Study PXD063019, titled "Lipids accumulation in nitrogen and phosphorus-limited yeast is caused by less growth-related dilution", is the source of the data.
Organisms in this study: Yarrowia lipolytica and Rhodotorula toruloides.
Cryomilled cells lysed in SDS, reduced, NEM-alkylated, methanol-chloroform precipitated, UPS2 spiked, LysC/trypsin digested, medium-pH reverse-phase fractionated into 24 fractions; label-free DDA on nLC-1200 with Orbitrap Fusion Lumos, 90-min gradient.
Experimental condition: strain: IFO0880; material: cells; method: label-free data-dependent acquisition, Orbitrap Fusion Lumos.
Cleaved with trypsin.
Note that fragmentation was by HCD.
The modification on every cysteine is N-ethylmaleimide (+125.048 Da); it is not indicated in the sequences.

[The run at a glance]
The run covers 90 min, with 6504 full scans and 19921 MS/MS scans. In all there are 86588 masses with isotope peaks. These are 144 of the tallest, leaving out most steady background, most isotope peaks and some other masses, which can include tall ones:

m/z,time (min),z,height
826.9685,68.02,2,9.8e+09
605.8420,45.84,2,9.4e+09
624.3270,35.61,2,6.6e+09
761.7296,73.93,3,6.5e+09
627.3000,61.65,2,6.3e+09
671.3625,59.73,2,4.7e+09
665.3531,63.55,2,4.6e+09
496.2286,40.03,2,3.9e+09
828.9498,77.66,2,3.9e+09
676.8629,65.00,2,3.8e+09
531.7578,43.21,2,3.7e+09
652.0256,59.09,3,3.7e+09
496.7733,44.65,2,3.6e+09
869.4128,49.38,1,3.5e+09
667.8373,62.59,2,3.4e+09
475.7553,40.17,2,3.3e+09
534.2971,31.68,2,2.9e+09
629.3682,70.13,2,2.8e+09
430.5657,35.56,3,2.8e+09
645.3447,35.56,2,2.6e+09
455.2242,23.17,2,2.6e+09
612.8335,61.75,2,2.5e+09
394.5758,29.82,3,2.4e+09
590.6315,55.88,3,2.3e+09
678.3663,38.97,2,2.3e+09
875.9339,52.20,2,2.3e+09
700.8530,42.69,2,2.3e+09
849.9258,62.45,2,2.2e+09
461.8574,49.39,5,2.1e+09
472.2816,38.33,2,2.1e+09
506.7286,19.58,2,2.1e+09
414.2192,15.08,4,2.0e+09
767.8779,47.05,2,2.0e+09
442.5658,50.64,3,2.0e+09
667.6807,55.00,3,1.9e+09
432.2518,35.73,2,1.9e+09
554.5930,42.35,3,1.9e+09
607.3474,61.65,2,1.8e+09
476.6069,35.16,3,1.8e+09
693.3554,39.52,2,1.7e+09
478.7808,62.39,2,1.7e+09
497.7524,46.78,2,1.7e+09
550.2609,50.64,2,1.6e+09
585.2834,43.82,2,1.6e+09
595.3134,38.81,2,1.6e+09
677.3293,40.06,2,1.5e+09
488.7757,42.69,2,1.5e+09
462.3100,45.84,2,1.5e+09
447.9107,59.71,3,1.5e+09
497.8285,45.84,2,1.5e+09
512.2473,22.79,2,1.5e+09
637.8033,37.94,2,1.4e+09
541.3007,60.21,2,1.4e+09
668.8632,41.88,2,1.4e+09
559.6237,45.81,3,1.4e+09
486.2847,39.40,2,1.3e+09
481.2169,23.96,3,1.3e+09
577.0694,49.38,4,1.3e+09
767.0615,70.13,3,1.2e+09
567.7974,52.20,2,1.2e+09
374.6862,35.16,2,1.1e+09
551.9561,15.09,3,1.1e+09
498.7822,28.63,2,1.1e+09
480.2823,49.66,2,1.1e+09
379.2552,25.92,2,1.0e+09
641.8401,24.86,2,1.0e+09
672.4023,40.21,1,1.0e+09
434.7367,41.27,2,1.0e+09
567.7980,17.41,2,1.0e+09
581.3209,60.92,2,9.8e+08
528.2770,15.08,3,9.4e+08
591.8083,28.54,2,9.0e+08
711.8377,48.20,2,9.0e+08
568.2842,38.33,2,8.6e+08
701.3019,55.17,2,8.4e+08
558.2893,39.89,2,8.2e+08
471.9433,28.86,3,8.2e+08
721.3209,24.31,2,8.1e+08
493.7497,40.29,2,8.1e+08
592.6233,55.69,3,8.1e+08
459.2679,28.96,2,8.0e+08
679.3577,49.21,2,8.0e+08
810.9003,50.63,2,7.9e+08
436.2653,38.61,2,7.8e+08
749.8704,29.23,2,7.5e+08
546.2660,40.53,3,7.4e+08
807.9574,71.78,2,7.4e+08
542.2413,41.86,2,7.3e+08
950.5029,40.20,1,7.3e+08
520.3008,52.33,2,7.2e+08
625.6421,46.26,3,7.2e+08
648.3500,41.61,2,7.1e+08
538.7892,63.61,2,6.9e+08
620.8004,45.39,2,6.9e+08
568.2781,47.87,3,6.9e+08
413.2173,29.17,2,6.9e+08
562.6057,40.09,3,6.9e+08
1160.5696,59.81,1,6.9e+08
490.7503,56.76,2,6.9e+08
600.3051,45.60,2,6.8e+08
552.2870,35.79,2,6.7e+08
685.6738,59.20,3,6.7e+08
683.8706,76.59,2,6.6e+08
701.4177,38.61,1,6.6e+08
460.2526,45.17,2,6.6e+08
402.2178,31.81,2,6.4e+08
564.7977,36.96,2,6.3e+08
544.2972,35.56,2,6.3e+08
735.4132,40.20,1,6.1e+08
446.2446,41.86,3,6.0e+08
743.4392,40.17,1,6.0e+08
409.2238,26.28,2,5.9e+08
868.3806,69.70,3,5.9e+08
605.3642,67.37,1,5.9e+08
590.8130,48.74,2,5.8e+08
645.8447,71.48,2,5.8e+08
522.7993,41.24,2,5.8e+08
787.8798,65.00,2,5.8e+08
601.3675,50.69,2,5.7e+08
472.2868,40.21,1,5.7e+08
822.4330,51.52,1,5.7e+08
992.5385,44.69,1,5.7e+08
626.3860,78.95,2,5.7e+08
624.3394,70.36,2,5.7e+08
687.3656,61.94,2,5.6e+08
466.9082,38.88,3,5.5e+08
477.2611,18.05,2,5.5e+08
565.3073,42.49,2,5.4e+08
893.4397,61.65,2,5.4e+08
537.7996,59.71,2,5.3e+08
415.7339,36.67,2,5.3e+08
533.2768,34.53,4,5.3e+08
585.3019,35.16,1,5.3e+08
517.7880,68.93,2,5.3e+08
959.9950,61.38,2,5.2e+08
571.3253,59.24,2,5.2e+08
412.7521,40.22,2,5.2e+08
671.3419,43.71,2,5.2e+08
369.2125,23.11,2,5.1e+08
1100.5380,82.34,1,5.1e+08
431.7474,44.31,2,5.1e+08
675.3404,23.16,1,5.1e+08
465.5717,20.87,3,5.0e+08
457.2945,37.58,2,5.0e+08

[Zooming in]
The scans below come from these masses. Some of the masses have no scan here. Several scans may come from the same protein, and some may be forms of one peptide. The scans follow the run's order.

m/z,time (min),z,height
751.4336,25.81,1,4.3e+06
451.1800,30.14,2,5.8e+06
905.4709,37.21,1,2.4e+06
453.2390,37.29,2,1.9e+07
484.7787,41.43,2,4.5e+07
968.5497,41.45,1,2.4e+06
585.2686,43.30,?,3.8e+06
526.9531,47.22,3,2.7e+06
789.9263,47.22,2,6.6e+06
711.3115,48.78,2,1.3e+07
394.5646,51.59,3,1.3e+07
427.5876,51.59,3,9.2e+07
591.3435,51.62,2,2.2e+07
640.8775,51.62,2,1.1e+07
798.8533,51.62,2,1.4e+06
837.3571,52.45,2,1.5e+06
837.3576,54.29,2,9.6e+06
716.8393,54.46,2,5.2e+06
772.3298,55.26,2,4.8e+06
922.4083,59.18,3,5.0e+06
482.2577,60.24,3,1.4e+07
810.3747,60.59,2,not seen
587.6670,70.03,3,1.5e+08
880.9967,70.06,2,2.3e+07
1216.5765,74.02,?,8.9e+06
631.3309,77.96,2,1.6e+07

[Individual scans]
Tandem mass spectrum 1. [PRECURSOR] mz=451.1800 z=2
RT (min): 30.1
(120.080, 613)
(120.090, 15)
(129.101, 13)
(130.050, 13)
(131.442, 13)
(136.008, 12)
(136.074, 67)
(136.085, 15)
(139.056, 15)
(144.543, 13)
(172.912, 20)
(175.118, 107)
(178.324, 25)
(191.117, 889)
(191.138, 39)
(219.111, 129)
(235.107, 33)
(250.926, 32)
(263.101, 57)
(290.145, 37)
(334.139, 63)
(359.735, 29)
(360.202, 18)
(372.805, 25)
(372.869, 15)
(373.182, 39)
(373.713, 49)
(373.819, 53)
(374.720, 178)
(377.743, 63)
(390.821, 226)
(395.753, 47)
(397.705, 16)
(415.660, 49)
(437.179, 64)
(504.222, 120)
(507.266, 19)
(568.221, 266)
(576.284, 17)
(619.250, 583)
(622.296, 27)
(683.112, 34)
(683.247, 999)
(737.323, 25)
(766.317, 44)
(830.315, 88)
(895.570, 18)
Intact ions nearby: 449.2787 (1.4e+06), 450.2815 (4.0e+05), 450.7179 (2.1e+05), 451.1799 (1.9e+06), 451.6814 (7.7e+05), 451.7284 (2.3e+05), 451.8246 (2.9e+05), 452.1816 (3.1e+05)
Peptide: AFDMM[Oxidation]DR
Probability correct: 0.98
Protein: Importin subunit alpha (FGENESH: predicted gene_4.230, A0A0K3CCF3)
Fragment matches: 120.080 -> F immonium; 175.118 -> y1; 191.117 -> a2; 219.111 -> b2; 235.107 -> internal FD-CO; 263.101 -> internal FD; 290.145 -> y2; 334.139 -> b3; 373.182 -> y3-CH4SO; 415.660 -> y6++; 437.179 -> y3; 504.222 -> y4-CH4SO; 568.221 -> y4; 619.250 -> y5-CH4SO; 683.247 -> y5; 766.317 -> y6-CH4SO; 830.315 -> y6

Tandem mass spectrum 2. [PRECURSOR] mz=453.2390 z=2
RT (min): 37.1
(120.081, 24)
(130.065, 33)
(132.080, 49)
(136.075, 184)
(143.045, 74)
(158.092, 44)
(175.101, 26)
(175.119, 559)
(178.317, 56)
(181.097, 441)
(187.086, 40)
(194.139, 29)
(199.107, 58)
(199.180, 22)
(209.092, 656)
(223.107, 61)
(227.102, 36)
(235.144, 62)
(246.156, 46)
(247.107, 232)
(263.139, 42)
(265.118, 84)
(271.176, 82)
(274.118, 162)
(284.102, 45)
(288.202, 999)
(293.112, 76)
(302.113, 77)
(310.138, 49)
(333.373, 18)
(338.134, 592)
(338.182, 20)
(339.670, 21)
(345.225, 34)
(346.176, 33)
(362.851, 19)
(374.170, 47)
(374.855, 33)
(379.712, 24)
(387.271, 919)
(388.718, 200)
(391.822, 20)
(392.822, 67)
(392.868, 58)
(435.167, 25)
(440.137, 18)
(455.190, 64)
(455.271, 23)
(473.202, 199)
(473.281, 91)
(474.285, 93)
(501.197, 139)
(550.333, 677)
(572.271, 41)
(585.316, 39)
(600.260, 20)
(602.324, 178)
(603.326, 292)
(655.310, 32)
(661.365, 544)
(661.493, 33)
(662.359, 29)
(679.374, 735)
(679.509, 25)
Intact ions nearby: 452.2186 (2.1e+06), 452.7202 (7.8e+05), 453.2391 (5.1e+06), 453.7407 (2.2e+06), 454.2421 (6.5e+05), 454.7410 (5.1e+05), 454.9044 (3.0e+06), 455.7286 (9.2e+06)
Peptide: EPEYVLR
Probability correct: 0.99
Protein: mRNA 3'-end-processing protein RNA14 (FGENESH: predicted gene_1.89, A0A0K3C5W3)
Fragment matches: 136.075 -> Y immonium; 158.092 -> y1-NH3; 175.119 -> y1; 199.107 -> a2; 209.092 -> b2-H2O; 227.102 -> b2; 235.144 -> internal YV-CO; 263.139 -> internal YV; 265.118 -> internal EY-CO; 271.176 -> y2-NH3; 288.202 -> y2; 293.112 -> internal EY; 338.134 -> b3-H2O; 379.712 -> y6-H2O++; 387.271 -> y3; 388.718 -> y6++; 501.197 -> b4-H2O; 550.333 -> y4; 600.260 -> b5-H2O; 661.365 -> y5-H2O; 679.374 -> y5

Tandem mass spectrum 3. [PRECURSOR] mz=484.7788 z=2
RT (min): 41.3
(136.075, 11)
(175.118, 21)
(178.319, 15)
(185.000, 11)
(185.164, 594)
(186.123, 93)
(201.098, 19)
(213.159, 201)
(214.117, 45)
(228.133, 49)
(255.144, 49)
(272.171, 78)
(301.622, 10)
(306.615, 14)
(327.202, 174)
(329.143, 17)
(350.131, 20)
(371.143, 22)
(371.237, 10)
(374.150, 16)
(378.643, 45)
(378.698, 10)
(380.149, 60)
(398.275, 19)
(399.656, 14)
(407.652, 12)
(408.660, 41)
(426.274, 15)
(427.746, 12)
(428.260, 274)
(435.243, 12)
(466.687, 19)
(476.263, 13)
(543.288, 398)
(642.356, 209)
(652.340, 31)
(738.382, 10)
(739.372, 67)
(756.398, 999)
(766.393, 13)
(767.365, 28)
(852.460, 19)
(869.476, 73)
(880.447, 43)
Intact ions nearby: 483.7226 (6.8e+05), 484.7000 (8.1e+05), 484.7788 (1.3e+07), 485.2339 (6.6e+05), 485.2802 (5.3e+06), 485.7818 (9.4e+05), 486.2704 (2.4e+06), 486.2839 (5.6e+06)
Peptide: VINVDGVPR
Probability correct: 0.99
Protein: Large ribosomal subunit protein bL21m (FGENESH: predicted gene_16.161, A0A0K3CNU6)
Fragment matches: 175.118 -> y1; 185.164 -> a2; 186.123 -> internal NV-CO; 213.159 -> b2; 214.117 -> internal NV; 228.133 -> internal IN; 255.144 -> y2-NH3; 272.171 -> y2; 327.202 -> b3; 329.143 -> internal NVD; 371.237 -> y3; 378.698 -> y7++; 398.275 -> a4; 426.274 -> b4; 428.260 -> y4; 435.243 -> y8++; 476.263 -> prec-NH3++; 543.288 -> y5; 642.356 -> y6; 738.382 -> y7-H2O; 739.372 -> y7-NH3; 756.398 -> y7; 852.460 -> y8-NH3; 869.476 -> y8

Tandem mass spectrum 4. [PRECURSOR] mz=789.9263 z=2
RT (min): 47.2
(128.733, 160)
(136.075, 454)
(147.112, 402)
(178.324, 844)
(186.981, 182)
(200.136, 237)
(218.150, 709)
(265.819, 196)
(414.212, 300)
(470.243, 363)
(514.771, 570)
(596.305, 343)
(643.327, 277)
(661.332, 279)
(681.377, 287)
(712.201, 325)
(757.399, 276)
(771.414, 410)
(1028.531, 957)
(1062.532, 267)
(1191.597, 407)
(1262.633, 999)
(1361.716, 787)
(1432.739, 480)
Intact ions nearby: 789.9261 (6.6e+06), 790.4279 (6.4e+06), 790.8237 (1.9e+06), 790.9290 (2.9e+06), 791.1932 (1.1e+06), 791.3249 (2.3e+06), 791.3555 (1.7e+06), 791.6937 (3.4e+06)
Peptide: RTEELQTVAYAVAK
Probability correct: 0.90
Protein: BY PROTMAP: gi|472586274|gb|EMS23802.1| heat shock transcription factor [Rhodosporidium toruloides NP11] gi|647397640|emb|CDR40844.1| RHTO0S05e07866g1_1 [Rhodosporidium toruloides] (FGENESH: predicted gene_12.184, A0A0K3CMF8)
Fragment matches: 136.075 -> Y immonium; 147.112 -> y1; 218.150 -> y2; 470.243 -> b8-H2O++; 514.771 -> b9++; 596.305 -> b10++; 1028.531 -> b9; 1191.597 -> b10; 1262.633 -> b11; 1432.739 -> b13

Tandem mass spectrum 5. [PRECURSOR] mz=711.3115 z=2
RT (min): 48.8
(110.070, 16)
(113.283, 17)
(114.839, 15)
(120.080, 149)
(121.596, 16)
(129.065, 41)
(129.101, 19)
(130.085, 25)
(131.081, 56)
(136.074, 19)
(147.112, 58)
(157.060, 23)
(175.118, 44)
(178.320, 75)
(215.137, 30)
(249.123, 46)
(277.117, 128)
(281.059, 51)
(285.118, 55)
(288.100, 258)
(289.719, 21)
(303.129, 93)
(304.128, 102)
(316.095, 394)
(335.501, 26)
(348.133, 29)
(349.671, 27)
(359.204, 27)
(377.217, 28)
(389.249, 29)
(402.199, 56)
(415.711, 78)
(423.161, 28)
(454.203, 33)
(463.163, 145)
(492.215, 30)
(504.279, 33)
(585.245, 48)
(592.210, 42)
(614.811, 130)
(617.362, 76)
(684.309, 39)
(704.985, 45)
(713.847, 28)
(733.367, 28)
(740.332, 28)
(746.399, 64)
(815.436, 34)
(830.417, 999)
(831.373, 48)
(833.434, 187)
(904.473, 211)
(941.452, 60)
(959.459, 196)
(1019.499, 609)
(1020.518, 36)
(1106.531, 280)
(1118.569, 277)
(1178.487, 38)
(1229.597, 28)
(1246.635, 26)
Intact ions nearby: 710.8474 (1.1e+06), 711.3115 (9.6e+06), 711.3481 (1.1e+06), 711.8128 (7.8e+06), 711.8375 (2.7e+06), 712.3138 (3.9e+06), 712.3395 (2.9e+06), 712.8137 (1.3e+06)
Peptide: SCFEPNNQMVK
Probability correct: 0.99
Protein: Tubulin alpha chain (FGENESH: predicted gene_11.138, A0A0K3CRK8)
Fragment matches: 120.080 -> F immonium; 129.101 -> y1-H2O; 130.085 -> y1-NH3; 147.112 -> y1; 249.123 -> internal FE-CO; 277.117 -> internal FE; 288.100 -> a2; 316.095 -> b2; 377.217 -> y3; 415.711 -> y7++; 454.203 -> internal PNNQ; 463.163 -> b3; 585.245 -> internal PNNQM; 592.210 -> b4; 684.309 -> internal PNNQMV; 733.367 -> y6; 830.417 -> y7; 941.452 -> y8-H2O; 959.459 -> y8; 1106.531 -> y9

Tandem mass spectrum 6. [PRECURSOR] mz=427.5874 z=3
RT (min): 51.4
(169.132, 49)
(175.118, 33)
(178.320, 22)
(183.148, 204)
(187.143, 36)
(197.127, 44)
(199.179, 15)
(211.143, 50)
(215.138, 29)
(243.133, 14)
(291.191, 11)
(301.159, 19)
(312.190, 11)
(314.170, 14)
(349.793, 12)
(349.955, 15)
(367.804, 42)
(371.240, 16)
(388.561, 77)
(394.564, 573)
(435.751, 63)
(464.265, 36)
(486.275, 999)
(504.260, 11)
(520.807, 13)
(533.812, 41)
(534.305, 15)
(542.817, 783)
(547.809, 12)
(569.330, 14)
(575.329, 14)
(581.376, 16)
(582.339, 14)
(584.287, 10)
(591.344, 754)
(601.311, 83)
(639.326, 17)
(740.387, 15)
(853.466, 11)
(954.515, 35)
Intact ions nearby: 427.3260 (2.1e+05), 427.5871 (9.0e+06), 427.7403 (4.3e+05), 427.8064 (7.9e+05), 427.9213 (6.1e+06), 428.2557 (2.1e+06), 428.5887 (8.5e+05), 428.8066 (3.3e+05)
Peptide: VPITLRPPMTR
Probability correct: 0.99
Protein: Large ribosomal subunit protein bL21m (FGENESH: predicted gene_16.161, A0A0K3CNU6)
Fragment matches: 169.132 -> a2; 175.118 -> y1; 183.148 -> internal PI-CO; 187.143 -> internal IT-CO; 197.127 -> b2; 211.143 -> internal PI; 215.138 -> internal IT; 301.159 -> y5++; 312.190 -> internal PIT; 371.240 -> internal TLR; 394.564 -> y10+++; 435.751 -> y7++; 486.275 -> y8++; 504.260 -> y4; 533.812 -> y9-H2O++; 534.305 -> y9-NH3++; 542.817 -> y9++; 581.376 -> internal PITLR; 582.339 -> y10-H2O++; 584.287 -> y5-NH3; 591.344 -> y10++; 601.311 -> y5; 740.387 -> y6-NH3; 853.466 -> y7-NH3; 954.515 -> y8-NH3

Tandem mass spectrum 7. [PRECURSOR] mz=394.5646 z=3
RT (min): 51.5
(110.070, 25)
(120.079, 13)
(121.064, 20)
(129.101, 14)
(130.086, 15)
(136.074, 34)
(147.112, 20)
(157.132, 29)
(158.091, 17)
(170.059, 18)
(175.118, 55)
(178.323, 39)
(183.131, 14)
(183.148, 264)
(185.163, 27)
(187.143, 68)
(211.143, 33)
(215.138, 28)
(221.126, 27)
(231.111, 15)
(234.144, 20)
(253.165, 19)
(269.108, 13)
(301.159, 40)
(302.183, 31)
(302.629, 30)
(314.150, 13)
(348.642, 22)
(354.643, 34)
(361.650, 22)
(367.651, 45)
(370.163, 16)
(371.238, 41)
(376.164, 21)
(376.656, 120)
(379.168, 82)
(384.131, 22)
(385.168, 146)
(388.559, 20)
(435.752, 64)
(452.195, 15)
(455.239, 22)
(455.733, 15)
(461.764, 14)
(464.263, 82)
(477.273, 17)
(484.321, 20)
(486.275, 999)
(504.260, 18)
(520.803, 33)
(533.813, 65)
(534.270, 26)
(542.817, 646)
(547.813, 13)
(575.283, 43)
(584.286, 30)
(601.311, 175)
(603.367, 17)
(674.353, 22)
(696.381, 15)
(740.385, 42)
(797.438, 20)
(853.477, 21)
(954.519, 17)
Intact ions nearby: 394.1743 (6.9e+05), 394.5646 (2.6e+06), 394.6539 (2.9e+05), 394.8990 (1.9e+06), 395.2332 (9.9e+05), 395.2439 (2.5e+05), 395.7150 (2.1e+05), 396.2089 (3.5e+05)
Compared with scan 6, this peptide measures about 99.07 Da lighter. The two peak together, so the shorter may have broken off the longer in the ion source. Recurring here: that scan's y1, y4, y5, y5++, y7++, y8++ and y9++.
Peptide: PITLRPPMTR
Probability correct: 0.99
Protein: Large ribosomal subunit protein bL21m (FGENESH: predicted gene_16.161, A0A0K3CNU6)
Fragment matches: 158.091 -> y1-NH3; 175.118 -> y1; 183.148 -> a2; 187.143 -> internal IT-CO; 211.143 -> b2; 215.138 -> internal IT; 301.159 -> y5++; 371.238 -> internal TLR; 388.559 -> prec-H2O+++; 435.752 -> y7++; 477.273 -> y8-H2O++; 484.321 -> internal ITLR; 486.275 -> y8++; 504.260 -> y4; 533.813 -> y9-H2O++; 542.817 -> y9++; 584.286 -> y5-NH3; 601.311 -> y5; 740.385 -> y6-NH3; 954.519 -> y8-NH3

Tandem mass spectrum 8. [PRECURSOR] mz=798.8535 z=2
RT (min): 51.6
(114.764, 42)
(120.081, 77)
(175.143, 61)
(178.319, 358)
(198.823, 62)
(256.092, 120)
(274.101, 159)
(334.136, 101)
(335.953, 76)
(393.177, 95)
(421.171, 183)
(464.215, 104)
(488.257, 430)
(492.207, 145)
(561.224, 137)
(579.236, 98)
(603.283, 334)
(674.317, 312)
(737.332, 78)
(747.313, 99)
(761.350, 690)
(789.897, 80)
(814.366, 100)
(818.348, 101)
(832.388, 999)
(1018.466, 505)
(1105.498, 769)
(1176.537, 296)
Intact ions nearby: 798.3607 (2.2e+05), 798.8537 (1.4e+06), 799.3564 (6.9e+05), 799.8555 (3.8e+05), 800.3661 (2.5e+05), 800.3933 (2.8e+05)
Peptide: ASDFASWASAN[Deamidated]GGAGAR
Probability correct: 0.99
Protein: Mesa protein (FGENESH: predicted gene_2.238, A0A0K3C8L6)
Fragment matches: 120.081 -> F immonium; 256.092 -> b3-H2O; 274.101 -> b3; 334.136 -> internal DFA; 393.177 -> a4; 421.171 -> b4; 464.215 -> a5; 488.257 -> y6; 492.207 -> b5; 561.224 -> b6-H2O; 579.236 -> b6; 603.283 -> y7; 674.317 -> y8; 747.313 -> b7-H2O; 761.350 -> y9; 818.348 -> b8-H2O; 832.388 -> y10; 1018.466 -> y11; 1105.498 -> y12; 1176.537 -> y13

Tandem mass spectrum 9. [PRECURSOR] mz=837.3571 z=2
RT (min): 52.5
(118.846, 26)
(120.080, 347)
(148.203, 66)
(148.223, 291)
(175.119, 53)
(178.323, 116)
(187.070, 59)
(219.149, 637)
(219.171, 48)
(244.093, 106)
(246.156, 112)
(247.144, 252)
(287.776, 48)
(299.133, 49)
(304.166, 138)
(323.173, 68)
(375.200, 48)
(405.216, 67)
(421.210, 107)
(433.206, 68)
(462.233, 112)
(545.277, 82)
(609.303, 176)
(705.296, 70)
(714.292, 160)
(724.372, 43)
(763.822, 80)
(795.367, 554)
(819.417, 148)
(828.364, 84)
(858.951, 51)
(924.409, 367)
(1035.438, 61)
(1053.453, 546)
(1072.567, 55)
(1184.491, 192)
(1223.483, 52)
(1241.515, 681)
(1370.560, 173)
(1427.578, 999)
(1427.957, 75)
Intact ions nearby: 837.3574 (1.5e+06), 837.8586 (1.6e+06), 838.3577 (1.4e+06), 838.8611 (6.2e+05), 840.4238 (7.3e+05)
Peptide: FVGEGMEEGEFSEAR
Probability correct: 0.99
Protein: Tubulin alpha chain (FGENESH: predicted gene_11.138, A0A0K3CRK8)
Fragment matches: 120.080 -> F immonium; 175.119 -> y1; 187.070 -> internal GE; 219.149 -> a2; 244.093 -> internal GEG; 246.156 -> y2; 247.144 -> b2; 304.166 -> b3; 375.200 -> y3; 405.216 -> a4; 433.206 -> b4; 462.233 -> y4; 609.303 -> y5; 705.296 -> y13-H2O++; 714.292 -> y13++; 763.822 -> y14++; 795.367 -> y7; 828.364 -> prec-H2O++; 924.409 -> y8; 1035.438 -> y9-H2O; 1053.453 -> y9; 1184.491 -> y10; 1241.515 -> y11; 1370.560 -> y12; 1427.578 -> y13

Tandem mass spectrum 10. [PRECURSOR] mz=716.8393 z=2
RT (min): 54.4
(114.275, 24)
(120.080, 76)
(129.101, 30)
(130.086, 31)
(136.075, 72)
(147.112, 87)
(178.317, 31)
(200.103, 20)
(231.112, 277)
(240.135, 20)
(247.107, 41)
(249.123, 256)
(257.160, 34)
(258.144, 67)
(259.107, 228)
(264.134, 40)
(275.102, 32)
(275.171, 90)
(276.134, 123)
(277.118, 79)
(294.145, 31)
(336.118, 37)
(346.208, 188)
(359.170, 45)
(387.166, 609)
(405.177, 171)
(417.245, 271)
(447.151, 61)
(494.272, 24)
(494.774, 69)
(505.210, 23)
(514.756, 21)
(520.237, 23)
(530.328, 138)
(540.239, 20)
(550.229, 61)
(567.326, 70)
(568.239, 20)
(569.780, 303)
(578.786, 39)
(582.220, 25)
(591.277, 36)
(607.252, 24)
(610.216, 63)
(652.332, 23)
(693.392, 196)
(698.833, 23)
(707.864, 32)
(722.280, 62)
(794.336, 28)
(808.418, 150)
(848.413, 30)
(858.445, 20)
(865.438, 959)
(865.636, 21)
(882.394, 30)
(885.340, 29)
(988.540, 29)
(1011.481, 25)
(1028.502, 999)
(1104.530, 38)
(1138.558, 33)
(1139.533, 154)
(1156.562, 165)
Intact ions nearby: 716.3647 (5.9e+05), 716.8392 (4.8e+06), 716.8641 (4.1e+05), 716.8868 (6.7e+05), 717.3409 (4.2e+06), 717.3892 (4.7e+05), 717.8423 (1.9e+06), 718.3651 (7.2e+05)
Peptide: EFQYGDYLAAQK
Probability correct: 0.99
Protein: mRNA 3'-end-processing protein RNA14 (FGENESH: predicted gene_1.89, A0A0K3C5W3)
Fragment matches: 120.080 -> F immonium; 129.101 -> y1-H2O; 130.086 -> y1-NH3; 136.075 -> Y immonium; 147.112 -> y1; 200.103 -> internal AQ; 249.123 -> a2; 257.160 -> y2-H2O; 258.144 -> y2-NH3; 259.107 -> b2-H2O; 275.171 -> y2; 276.134 -> internal FQ; 277.118 -> b2; 336.118 -> internal YGD; 346.208 -> y3; 387.166 -> b3-H2O; 405.177 -> b3; 417.245 -> y4; 514.756 -> y9++; 530.328 -> y5; 550.229 -> b4-H2O; 568.239 -> b4; 569.780 -> y10-H2O++; 578.786 -> y10++; 607.252 -> b5-H2O; 693.392 -> y6; 722.280 -> b6-H2O; 808.418 -> y7; 848.413 -> y8-NH3; 865.438 -> y8; 885.340 -> b7-H2O; 1011.481 -> y9-NH3; 1028.502 -> y9; 1138.558 -> y10-H2O; 1139.533 -> y10-NH3; 1156.562 -> y10

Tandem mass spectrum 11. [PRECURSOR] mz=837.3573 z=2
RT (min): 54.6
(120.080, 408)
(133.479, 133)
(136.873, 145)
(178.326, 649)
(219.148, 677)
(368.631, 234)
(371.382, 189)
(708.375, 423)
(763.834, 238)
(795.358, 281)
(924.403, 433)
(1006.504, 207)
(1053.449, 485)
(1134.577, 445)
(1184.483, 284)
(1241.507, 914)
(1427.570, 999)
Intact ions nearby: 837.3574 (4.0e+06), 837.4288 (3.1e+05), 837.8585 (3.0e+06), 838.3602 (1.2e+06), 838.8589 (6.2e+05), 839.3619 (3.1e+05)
Same precursor as scan 9, but 2 min later. Recurring here: that scan's y7, y8, y9, y10, y11, y13 and y14++.
Peptide: FVGEGMEEGEFSEAR
Probability correct: 0.99
Protein: Tubulin alpha chain (FGENESH: predicted gene_11.138, A0A0K3CRK8)
Fragment matches: 120.080 -> F immonium; 219.148 -> a2; 763.834 -> y14++; 795.358 -> y7; 924.403 -> y8; 1053.449 -> y9; 1184.483 -> y10; 1241.507 -> y11; 1427.570 -> y13

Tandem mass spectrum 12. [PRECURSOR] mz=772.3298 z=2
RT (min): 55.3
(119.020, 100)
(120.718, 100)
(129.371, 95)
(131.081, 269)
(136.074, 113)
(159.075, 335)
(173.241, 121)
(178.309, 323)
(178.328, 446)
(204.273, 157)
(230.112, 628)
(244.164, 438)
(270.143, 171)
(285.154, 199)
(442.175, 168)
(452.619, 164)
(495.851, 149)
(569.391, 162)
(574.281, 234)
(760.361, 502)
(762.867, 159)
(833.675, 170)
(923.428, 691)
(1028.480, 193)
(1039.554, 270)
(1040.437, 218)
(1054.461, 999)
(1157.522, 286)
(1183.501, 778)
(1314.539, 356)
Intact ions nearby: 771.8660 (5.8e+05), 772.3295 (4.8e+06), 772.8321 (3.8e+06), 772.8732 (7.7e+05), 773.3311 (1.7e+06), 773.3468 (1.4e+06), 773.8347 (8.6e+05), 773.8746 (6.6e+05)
Peptide: SAAMEMYWNSEPK
Probability correct: 0.99
Protein: mRNA 3'-end-processing protein RNA14 (FGENESH: predicted gene_1.89, A0A0K3C5W3)
Fragment matches: 131.081 -> a2; 136.074 -> Y immonium; 159.075 -> b2; 230.112 -> b3; 244.164 -> y2; 574.281 -> y5; 760.361 -> y6; 923.428 -> y7; 1054.461 -> y8; 1183.501 -> y9; 1314.539 -> y10

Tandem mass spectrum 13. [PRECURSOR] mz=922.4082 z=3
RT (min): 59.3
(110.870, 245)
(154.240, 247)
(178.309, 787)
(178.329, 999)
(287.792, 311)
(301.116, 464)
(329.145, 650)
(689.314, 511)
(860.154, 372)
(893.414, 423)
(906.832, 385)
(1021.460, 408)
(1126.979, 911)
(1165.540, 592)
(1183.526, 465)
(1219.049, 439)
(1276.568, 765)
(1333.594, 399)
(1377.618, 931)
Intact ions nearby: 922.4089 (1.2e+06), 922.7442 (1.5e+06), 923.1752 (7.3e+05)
Peptide: VNDALSSSNHFTN[Deamidated]PDGSQGQAWEFR
Probability correct: 0.55
Not ruled out: VNDALSSSN[Deamidated]HFTNPDGSQGQAWEFR, 0.30; none of these, 0.15
Protein: BY PROTMAP: gi|472586274|gb|EMS23802.1| heat shock transcription factor [Rhodosporidium toruloides NP11] gi|647397640|emb|CDR40844.1| RHTO0S05e07866g1_1 [Rhodosporidium toruloides] (FGENESH: predicted gene_12.184, A0A0K3CMF8)
Fragment matches under the best match: 301.116 -> internal NDA; 329.145 -> b3; 689.314 -> y12++; 893.414 -> y7; 1126.979 -> y20++; 1165.540 -> y10; 1183.526 -> y21++; 1219.049 -> y22++; 1276.568 -> y23++; 1333.594 -> y24++; 1377.618 -> y12

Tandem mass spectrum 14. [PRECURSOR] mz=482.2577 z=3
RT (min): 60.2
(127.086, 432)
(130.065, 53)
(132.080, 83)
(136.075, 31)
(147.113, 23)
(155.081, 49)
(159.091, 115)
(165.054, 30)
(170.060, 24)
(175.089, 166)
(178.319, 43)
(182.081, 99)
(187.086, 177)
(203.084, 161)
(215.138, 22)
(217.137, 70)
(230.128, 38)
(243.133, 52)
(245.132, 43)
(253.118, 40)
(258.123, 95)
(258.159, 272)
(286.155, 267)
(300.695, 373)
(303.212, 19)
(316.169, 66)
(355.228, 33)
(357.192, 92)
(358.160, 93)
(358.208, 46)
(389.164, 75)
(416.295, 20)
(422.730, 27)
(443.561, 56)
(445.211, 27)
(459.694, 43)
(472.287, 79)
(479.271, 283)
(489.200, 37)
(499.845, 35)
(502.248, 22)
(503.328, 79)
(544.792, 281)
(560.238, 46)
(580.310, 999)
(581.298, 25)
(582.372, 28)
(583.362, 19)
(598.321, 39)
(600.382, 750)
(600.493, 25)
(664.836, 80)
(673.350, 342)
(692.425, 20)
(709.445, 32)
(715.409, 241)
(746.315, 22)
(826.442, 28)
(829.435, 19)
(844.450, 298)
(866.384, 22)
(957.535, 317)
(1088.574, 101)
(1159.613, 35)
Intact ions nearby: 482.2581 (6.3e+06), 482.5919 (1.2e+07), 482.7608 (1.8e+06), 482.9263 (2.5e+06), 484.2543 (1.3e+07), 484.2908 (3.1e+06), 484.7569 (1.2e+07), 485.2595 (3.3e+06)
Peptide: VWAMLEDPSLRK
Probability correct: 0.99
Protein: a variant or close relative of BY PROTMAP: gi|472586274|gb|EMS23802.1| heat shock transcription factor [Rhodosporidium toruloides NP11] gi|647397640|emb|CDR40844.1| RHTO0S05e07866g1_1 [Rhodosporidium toruloides] (FGENESH: predicted gene_12.184, A0A0K3CMF8)
Fragment matches: 147.113 -> y1; 159.091 -> W immonium; 175.089 -> internal AM-CO; 203.084 -> internal AM; 215.138 -> internal LE-CO; 217.137 -> internal ML-CO; 230.128 -> internal WA-CO; 243.133 -> internal LE; 245.132 -> internal ML; 258.123 -> internal WA; 258.159 -> a2; 286.155 -> b2; 300.695 -> y5++; 303.212 -> y2; 316.169 -> internal AML; 357.192 -> b3; 358.160 -> internal LED; 358.208 -> y6++; 389.164 -> internal WAM; 416.295 -> y3; 422.730 -> y7++; 445.211 -> internal AMLE; 479.271 -> y8++; 489.200 -> internal MLED; 502.248 -> internal WAML; 503.328 -> y4; 544.792 -> y9++; 580.310 -> y10++; 582.372 -> y5-H2O; 600.382 -> y5; 664.836 -> y11-NH3++; 673.350 -> y11++; 715.409 -> y6; 826.442 -> y7-H2O; 844.450 -> y7; 957.535 -> y8; 1088.574 -> y9; 1159.613 -> y10

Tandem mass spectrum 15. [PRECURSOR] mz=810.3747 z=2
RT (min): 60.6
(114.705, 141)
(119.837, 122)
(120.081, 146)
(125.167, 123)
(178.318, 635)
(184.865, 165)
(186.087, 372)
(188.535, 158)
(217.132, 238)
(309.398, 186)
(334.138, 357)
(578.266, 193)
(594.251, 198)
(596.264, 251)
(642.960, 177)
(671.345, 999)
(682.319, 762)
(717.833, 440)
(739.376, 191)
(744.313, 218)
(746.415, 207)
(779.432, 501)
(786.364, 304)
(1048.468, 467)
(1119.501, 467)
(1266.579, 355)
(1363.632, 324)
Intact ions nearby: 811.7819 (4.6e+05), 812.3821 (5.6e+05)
Peptide: ANAPFADFDPNPSTR
Probability correct: 0.99
Protein: FGENESH: predicted gene_2.406 protein (FGENESH: predicted gene_2.406, A0A0K3CDY1)
Fragment matches: 120.081 -> F immonium; 186.087 -> b2; 334.138 -> internal FAD; 671.345 -> y6; 682.319 -> y12++; 717.833 -> y13++; 786.364 -> y7; 1048.468 -> y9; 1119.501 -> y10; 1266.579 -> y11; 1363.632 -> y12

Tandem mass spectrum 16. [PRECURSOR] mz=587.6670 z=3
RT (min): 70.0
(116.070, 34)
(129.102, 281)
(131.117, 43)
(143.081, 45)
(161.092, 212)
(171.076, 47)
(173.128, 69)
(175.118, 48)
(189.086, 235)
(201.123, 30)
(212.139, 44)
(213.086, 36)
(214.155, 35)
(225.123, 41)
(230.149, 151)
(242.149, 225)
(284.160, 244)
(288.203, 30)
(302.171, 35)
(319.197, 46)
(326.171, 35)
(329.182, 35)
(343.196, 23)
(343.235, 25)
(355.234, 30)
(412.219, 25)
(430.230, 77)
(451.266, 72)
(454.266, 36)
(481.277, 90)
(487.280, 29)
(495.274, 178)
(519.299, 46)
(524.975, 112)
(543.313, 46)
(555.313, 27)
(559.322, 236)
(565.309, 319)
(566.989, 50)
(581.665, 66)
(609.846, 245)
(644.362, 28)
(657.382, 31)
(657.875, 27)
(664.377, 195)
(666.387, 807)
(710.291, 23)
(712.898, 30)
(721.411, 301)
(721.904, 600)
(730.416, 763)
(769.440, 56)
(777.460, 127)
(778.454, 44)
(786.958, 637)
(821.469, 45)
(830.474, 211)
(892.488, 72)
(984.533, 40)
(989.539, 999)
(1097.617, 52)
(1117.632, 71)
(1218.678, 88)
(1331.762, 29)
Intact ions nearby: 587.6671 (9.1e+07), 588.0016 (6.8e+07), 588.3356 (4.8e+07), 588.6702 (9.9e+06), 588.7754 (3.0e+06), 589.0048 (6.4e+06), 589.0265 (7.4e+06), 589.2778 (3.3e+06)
Peptide: TSLQLTKPDIVNYLR
Probability correct: 0.99
Protein: FGENESH: predicted gene_2.406 protein (FGENESH: predicted gene_2.406, A0A0K3CDY1)
Fragment matches: 161.092 -> a2; 171.076 -> b2-H2O; 173.128 -> internal SL-CO; 175.118 -> y1; 189.086 -> b2; 201.123 -> internal SL; 212.139 -> internal TK-H2O; 213.086 -> internal PD; 214.155 -> internal LQ-CO; 230.149 -> internal TK; 242.149 -> internal LQ; 284.160 -> b3-H2O; 288.203 -> y2; 302.171 -> b3; 326.171 -> internal PDI; 329.182 -> internal SLQ; 343.196 -> internal QLT; 343.235 -> internal LTK; 355.234 -> internal LQL; 412.219 -> b4-H2O; 430.230 -> b4; 451.266 -> y3; 454.266 -> internal KPDI; 487.280 -> y12+++; 495.274 -> y8++; 524.975 -> y13+++; 543.313 -> b5; 559.322 -> y9++; 565.309 -> y4; 581.665 -> prec-H2O+++; 609.846 -> y10++; 644.362 -> b6; 657.382 -> y11-H2O++; 657.875 -> y11-NH3++; 664.377 -> y5; 666.387 -> y11++; 721.411 -> y12-H2O++; 721.904 -> y12-NH3++; 730.416 -> y12++; 777.460 -> y6; 786.958 -> y13++; 821.469 -> y14-H2O++; 830.474 -> y14++; 892.488 -> y7; 984.533 -> b9; 989.539 -> y8; 1097.617 -> b10; 1117.632 -> y9; 1218.678 -> y10; 1331.762 -> y11

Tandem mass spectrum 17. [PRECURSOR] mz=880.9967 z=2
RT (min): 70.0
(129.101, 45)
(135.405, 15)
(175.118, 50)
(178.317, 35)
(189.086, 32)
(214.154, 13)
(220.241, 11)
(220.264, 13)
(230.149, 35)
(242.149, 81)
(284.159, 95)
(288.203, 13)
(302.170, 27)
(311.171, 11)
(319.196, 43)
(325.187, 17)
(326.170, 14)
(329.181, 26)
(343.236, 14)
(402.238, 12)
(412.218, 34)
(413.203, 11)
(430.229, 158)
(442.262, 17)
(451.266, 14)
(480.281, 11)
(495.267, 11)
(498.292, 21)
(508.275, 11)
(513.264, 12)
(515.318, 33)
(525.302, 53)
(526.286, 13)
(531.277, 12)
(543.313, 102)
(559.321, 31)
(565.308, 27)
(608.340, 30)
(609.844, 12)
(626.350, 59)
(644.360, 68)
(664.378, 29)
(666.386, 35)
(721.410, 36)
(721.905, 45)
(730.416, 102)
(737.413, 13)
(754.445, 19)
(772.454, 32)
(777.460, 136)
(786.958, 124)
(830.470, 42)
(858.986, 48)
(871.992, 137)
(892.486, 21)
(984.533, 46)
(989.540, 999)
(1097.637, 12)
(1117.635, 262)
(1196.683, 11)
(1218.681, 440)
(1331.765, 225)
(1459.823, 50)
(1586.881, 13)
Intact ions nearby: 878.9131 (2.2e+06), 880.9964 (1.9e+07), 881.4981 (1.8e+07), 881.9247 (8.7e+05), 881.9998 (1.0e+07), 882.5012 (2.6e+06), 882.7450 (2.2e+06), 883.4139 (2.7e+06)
The same neutral mass as scan 16, at another charge and at about the same time. The peaks in common include scan 16's y9++, y10, y10++, y11, y11++, y12++, y13++ and y14++.
Peptide: TSLQLTKPDIVNYLR
Probability correct: 0.99
Protein: FGENESH: predicted gene_2.406 protein (FGENESH: predicted gene_2.406, A0A0K3CDY1)
Fragment matches: 175.118 -> y1; 189.086 -> b2; 214.154 -> internal LQ-CO; 230.149 -> internal TK; 242.149 -> internal LQ; 284.159 -> b3-H2O; 288.203 -> y2; 302.170 -> b3; 311.171 -> internal SLQ-H2O; 326.170 -> internal PDI; 329.181 -> internal SLQ; 343.236 -> internal LTK; 412.218 -> b4-H2O; 413.203 -> b4-NH3; 430.229 -> b4; 442.262 -> internal SLQL; 451.266 -> y3; 515.318 -> a5; 525.302 -> b5-H2O; 526.286 -> b5-NH3; 543.313 -> b5; 559.321 -> y9++; 565.308 -> y4; 609.844 -> y10++; 626.350 -> b6-H2O; 644.360 -> b6; 664.378 -> y5; 666.386 -> y11++; 721.410 -> y12-H2O++; 721.905 -> y12-NH3++; 730.416 -> y12++; 754.445 -> b7-H2O; 772.454 -> b7; 777.460 -> y6; 786.958 -> y13++; 830.470 -> y14++; 871.992 -> prec-H2O++; 892.486 -> y7; 984.533 -> b9; 989.540 -> y8; 1117.635 -> y9; 1196.683 -> b11; 1218.681 -> y10; 1331.765 -> y11; 1459.823 -> y12; 1586.881 -> b14

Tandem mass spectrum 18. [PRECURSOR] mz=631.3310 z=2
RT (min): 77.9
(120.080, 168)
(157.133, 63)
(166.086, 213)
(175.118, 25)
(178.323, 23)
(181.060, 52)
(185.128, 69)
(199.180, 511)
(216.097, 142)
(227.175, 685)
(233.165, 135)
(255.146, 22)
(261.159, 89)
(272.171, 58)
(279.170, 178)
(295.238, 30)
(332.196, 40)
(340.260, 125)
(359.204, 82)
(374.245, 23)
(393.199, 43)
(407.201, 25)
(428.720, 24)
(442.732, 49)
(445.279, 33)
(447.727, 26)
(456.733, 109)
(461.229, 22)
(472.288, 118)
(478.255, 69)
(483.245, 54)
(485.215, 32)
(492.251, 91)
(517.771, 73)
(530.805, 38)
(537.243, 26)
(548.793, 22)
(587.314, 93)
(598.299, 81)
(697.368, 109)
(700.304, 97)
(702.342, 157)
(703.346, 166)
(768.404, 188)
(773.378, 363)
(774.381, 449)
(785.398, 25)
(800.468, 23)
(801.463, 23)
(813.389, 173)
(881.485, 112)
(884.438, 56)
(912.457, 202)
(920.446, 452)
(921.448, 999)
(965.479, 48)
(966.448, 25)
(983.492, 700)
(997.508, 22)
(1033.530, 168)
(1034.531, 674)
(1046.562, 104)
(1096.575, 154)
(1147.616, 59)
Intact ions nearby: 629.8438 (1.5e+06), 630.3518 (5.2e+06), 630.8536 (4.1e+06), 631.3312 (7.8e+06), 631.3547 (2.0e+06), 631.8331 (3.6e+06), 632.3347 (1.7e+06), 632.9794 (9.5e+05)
Peptide: SQPSHYIVALF
Probability correct: 0.98
Protein: Large ribosomal subunit protein bL21m (FGENESH: predicted gene_16.161, A0A0K3CNU6)
Fragment matches: 120.080 -> F immonium; 166.086 -> y1; 216.097 -> b2; 261.159 -> y2-H2O; 279.170 -> y2; 332.196 -> y3-H2O; 407.201 -> b7++; 447.727 -> b8-H2O++; 456.733 -> b8++; 483.245 -> b9-H2O++; 485.215 -> internal PSHY; 492.251 -> b9++; 537.243 -> b5; 548.793 -> b10++; 598.299 -> internal PSHYI; 697.368 -> internal PSHYIV; 700.304 -> b6; 785.398 -> a7; 813.389 -> b7; 912.457 -> b8; 965.479 -> b9-H2O; 983.492 -> b9; 1046.562 -> y9; 1096.575 -> b10

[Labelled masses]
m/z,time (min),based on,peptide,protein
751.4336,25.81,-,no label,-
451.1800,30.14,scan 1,AFDMM[Oxidation]DR,Importin subunit alpha (A0A0K3CCF3)
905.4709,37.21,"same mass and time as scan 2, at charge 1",EPEYVLR,mRNA 3'-end-processing protein RNA14 (A0A0K3C5W3)
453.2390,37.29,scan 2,EPEYVLR,mRNA 3'-end-processing protein RNA14 (A0A0K3C5W3)
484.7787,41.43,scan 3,VINVDGVPR,Large ribosomal subunit protein bL21m (A0A0K3CNU6)
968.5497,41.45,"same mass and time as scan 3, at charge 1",VINVDGVPR,Large ribosomal subunit protein bL21m (A0A0K3CNU6)
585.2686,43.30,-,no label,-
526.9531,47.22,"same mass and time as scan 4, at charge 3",RTEELQTVAYAVAK,BY PROTMAP: gi|472586274|gb|EMS23802.1| heat shock transcription factor [Rhodosporidium toruloides NP11] gi|647397640|emb|CDR40844.1| RHTO0S05e07866g1_1 [Rhodosporidium toruloides] (A0A0K3CMF8)
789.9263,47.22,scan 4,RTEELQTVAYAVAK,BY PROTMAP: gi|472586274|gb|EMS23802.1| heat shock transcription factor [Rhodosporidium toruloides NP11] gi|647397640|emb|CDR40844.1| RHTO0S05e07866g1_1 [Rhodosporidium toruloides] (A0A0K3CMF8)
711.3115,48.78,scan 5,SCFEPNNQMVK,Tubulin alpha chain (A0A0K3CRK8)
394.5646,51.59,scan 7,PITLRPPMTR,Large ribosomal subunit protein bL21m (A0A0K3CNU6)
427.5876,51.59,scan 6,VPITLRPPMTR,Large ribosomal subunit protein bL21m (A0A0K3CNU6)
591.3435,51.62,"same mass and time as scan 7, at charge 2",PITLRPPMTR,Large ribosomal subunit protein bL21m (A0A0K3CNU6)
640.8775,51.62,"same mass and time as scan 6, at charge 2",VPITLRPPMTR,Large ribosomal subunit protein bL21m (A0A0K3CNU6)
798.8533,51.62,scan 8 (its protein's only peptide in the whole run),ASDFASWASAN[Deamidated]GGAGAR,Mesa protein (A0A0K3C8L6) (rests on one peptide)
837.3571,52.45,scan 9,FVGEGMEEGEFSEAR,Tubulin alpha chain (A0A0K3CRK8)
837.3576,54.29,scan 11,FVGEGMEEGEFSEAR,Tubulin alpha chain (A0A0K3CRK8)
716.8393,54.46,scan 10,EFQYGDYLAAQK,mRNA 3'-end-processing protein RNA14 (A0A0K3C5W3)
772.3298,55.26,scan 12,SAAMEMYWNSEPK,mRNA 3'-end-processing protein RNA14 (A0A0K3C5W3)
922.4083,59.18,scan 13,VNDALSSSNHFTN[Deamidated]PDGSQGQAWEFR (site uncertain),BY PROTMAP: gi|472586274|gb|EMS23802.1| heat shock transcription factor [Rhodosporidium toruloides NP11] gi|647397640|emb|CDR40844.1| RHTO0S05e07866g1_1 [Rhodosporidium toruloides] (A0A0K3CMF8)
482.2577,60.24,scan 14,VWAMLEDPSLRK,a variant or close relative of BY PROTMAP: gi|472586274|gb|EMS23802.1| heat shock transcription factor [Rhodosporidium toruloides NP11] gi|647397640|emb|CDR40844.1| RHTO0S05e07866g1_1 [Rhodosporidium toruloides] (A0A0K3CMF8)
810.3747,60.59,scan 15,ANAPFADFDPNPSTR,FGENESH: predicted gene_2.406 protein (A0A0K3CDY1)
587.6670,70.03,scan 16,TSLQLTKPDIVNYLR,FGENESH: predicted gene_2.406 protein (A0A0K3CDY1)
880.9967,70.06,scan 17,TSLQLTKPDIVNYLR,FGENESH: predicted gene_2.406 protein (A0A0K3CDY1)
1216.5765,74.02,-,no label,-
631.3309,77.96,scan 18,SQPSHYIVALF,Large ribosomal subunit protein bL21m (A0A0K3CNU6)

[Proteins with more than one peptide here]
- Scans 2, 10 and 12: 3 peptides of mRNA 3'-end-processing protein RNA14 (FGENESH: predicted gene_1.89, A0A0K3C5W3). These scans cover residues 684-696, 712-718 and 759-770 of its 991 residues.
- Scans 3, 6, 7 and 18: 4 peptides of Large ribosomal subunit protein bL21m (FGENESH: predicted gene_16.161, A0A0K3CNU6). These scans cover residues 120-130 and 198-217 of its 283 residues.
- Scans 4, 13 and 14: 3 peptides of BY PROTMAP: gi|472586274|gb|EMS23802.1| heat shock transcription factor [Rhodosporidium toruloides NP11] gi|647397640|emb|CDR40844.1| RHTO0S05e07866g1_1 [Rhodosporidium toruloides] (FGENESH: predicted gene_12.184, A0A0K3CMF8) or of its close relatives.
- Scans 5, 9 and 11: 2 peptides of Tubulin alpha chain (FGENESH: predicted gene_11.138, A0A0K3CRK8). These scans cover residues 295-305 and 409-423 of its 448 residues.
- Scans 15, 16 and 17: 2 peptides of FGENESH: predicted gene_2.406 protein (FGENESH: predicted gene_2.406, A0A0K3CDY1). These scans cover residues 39-53 and 151-165 of its 1773 residues.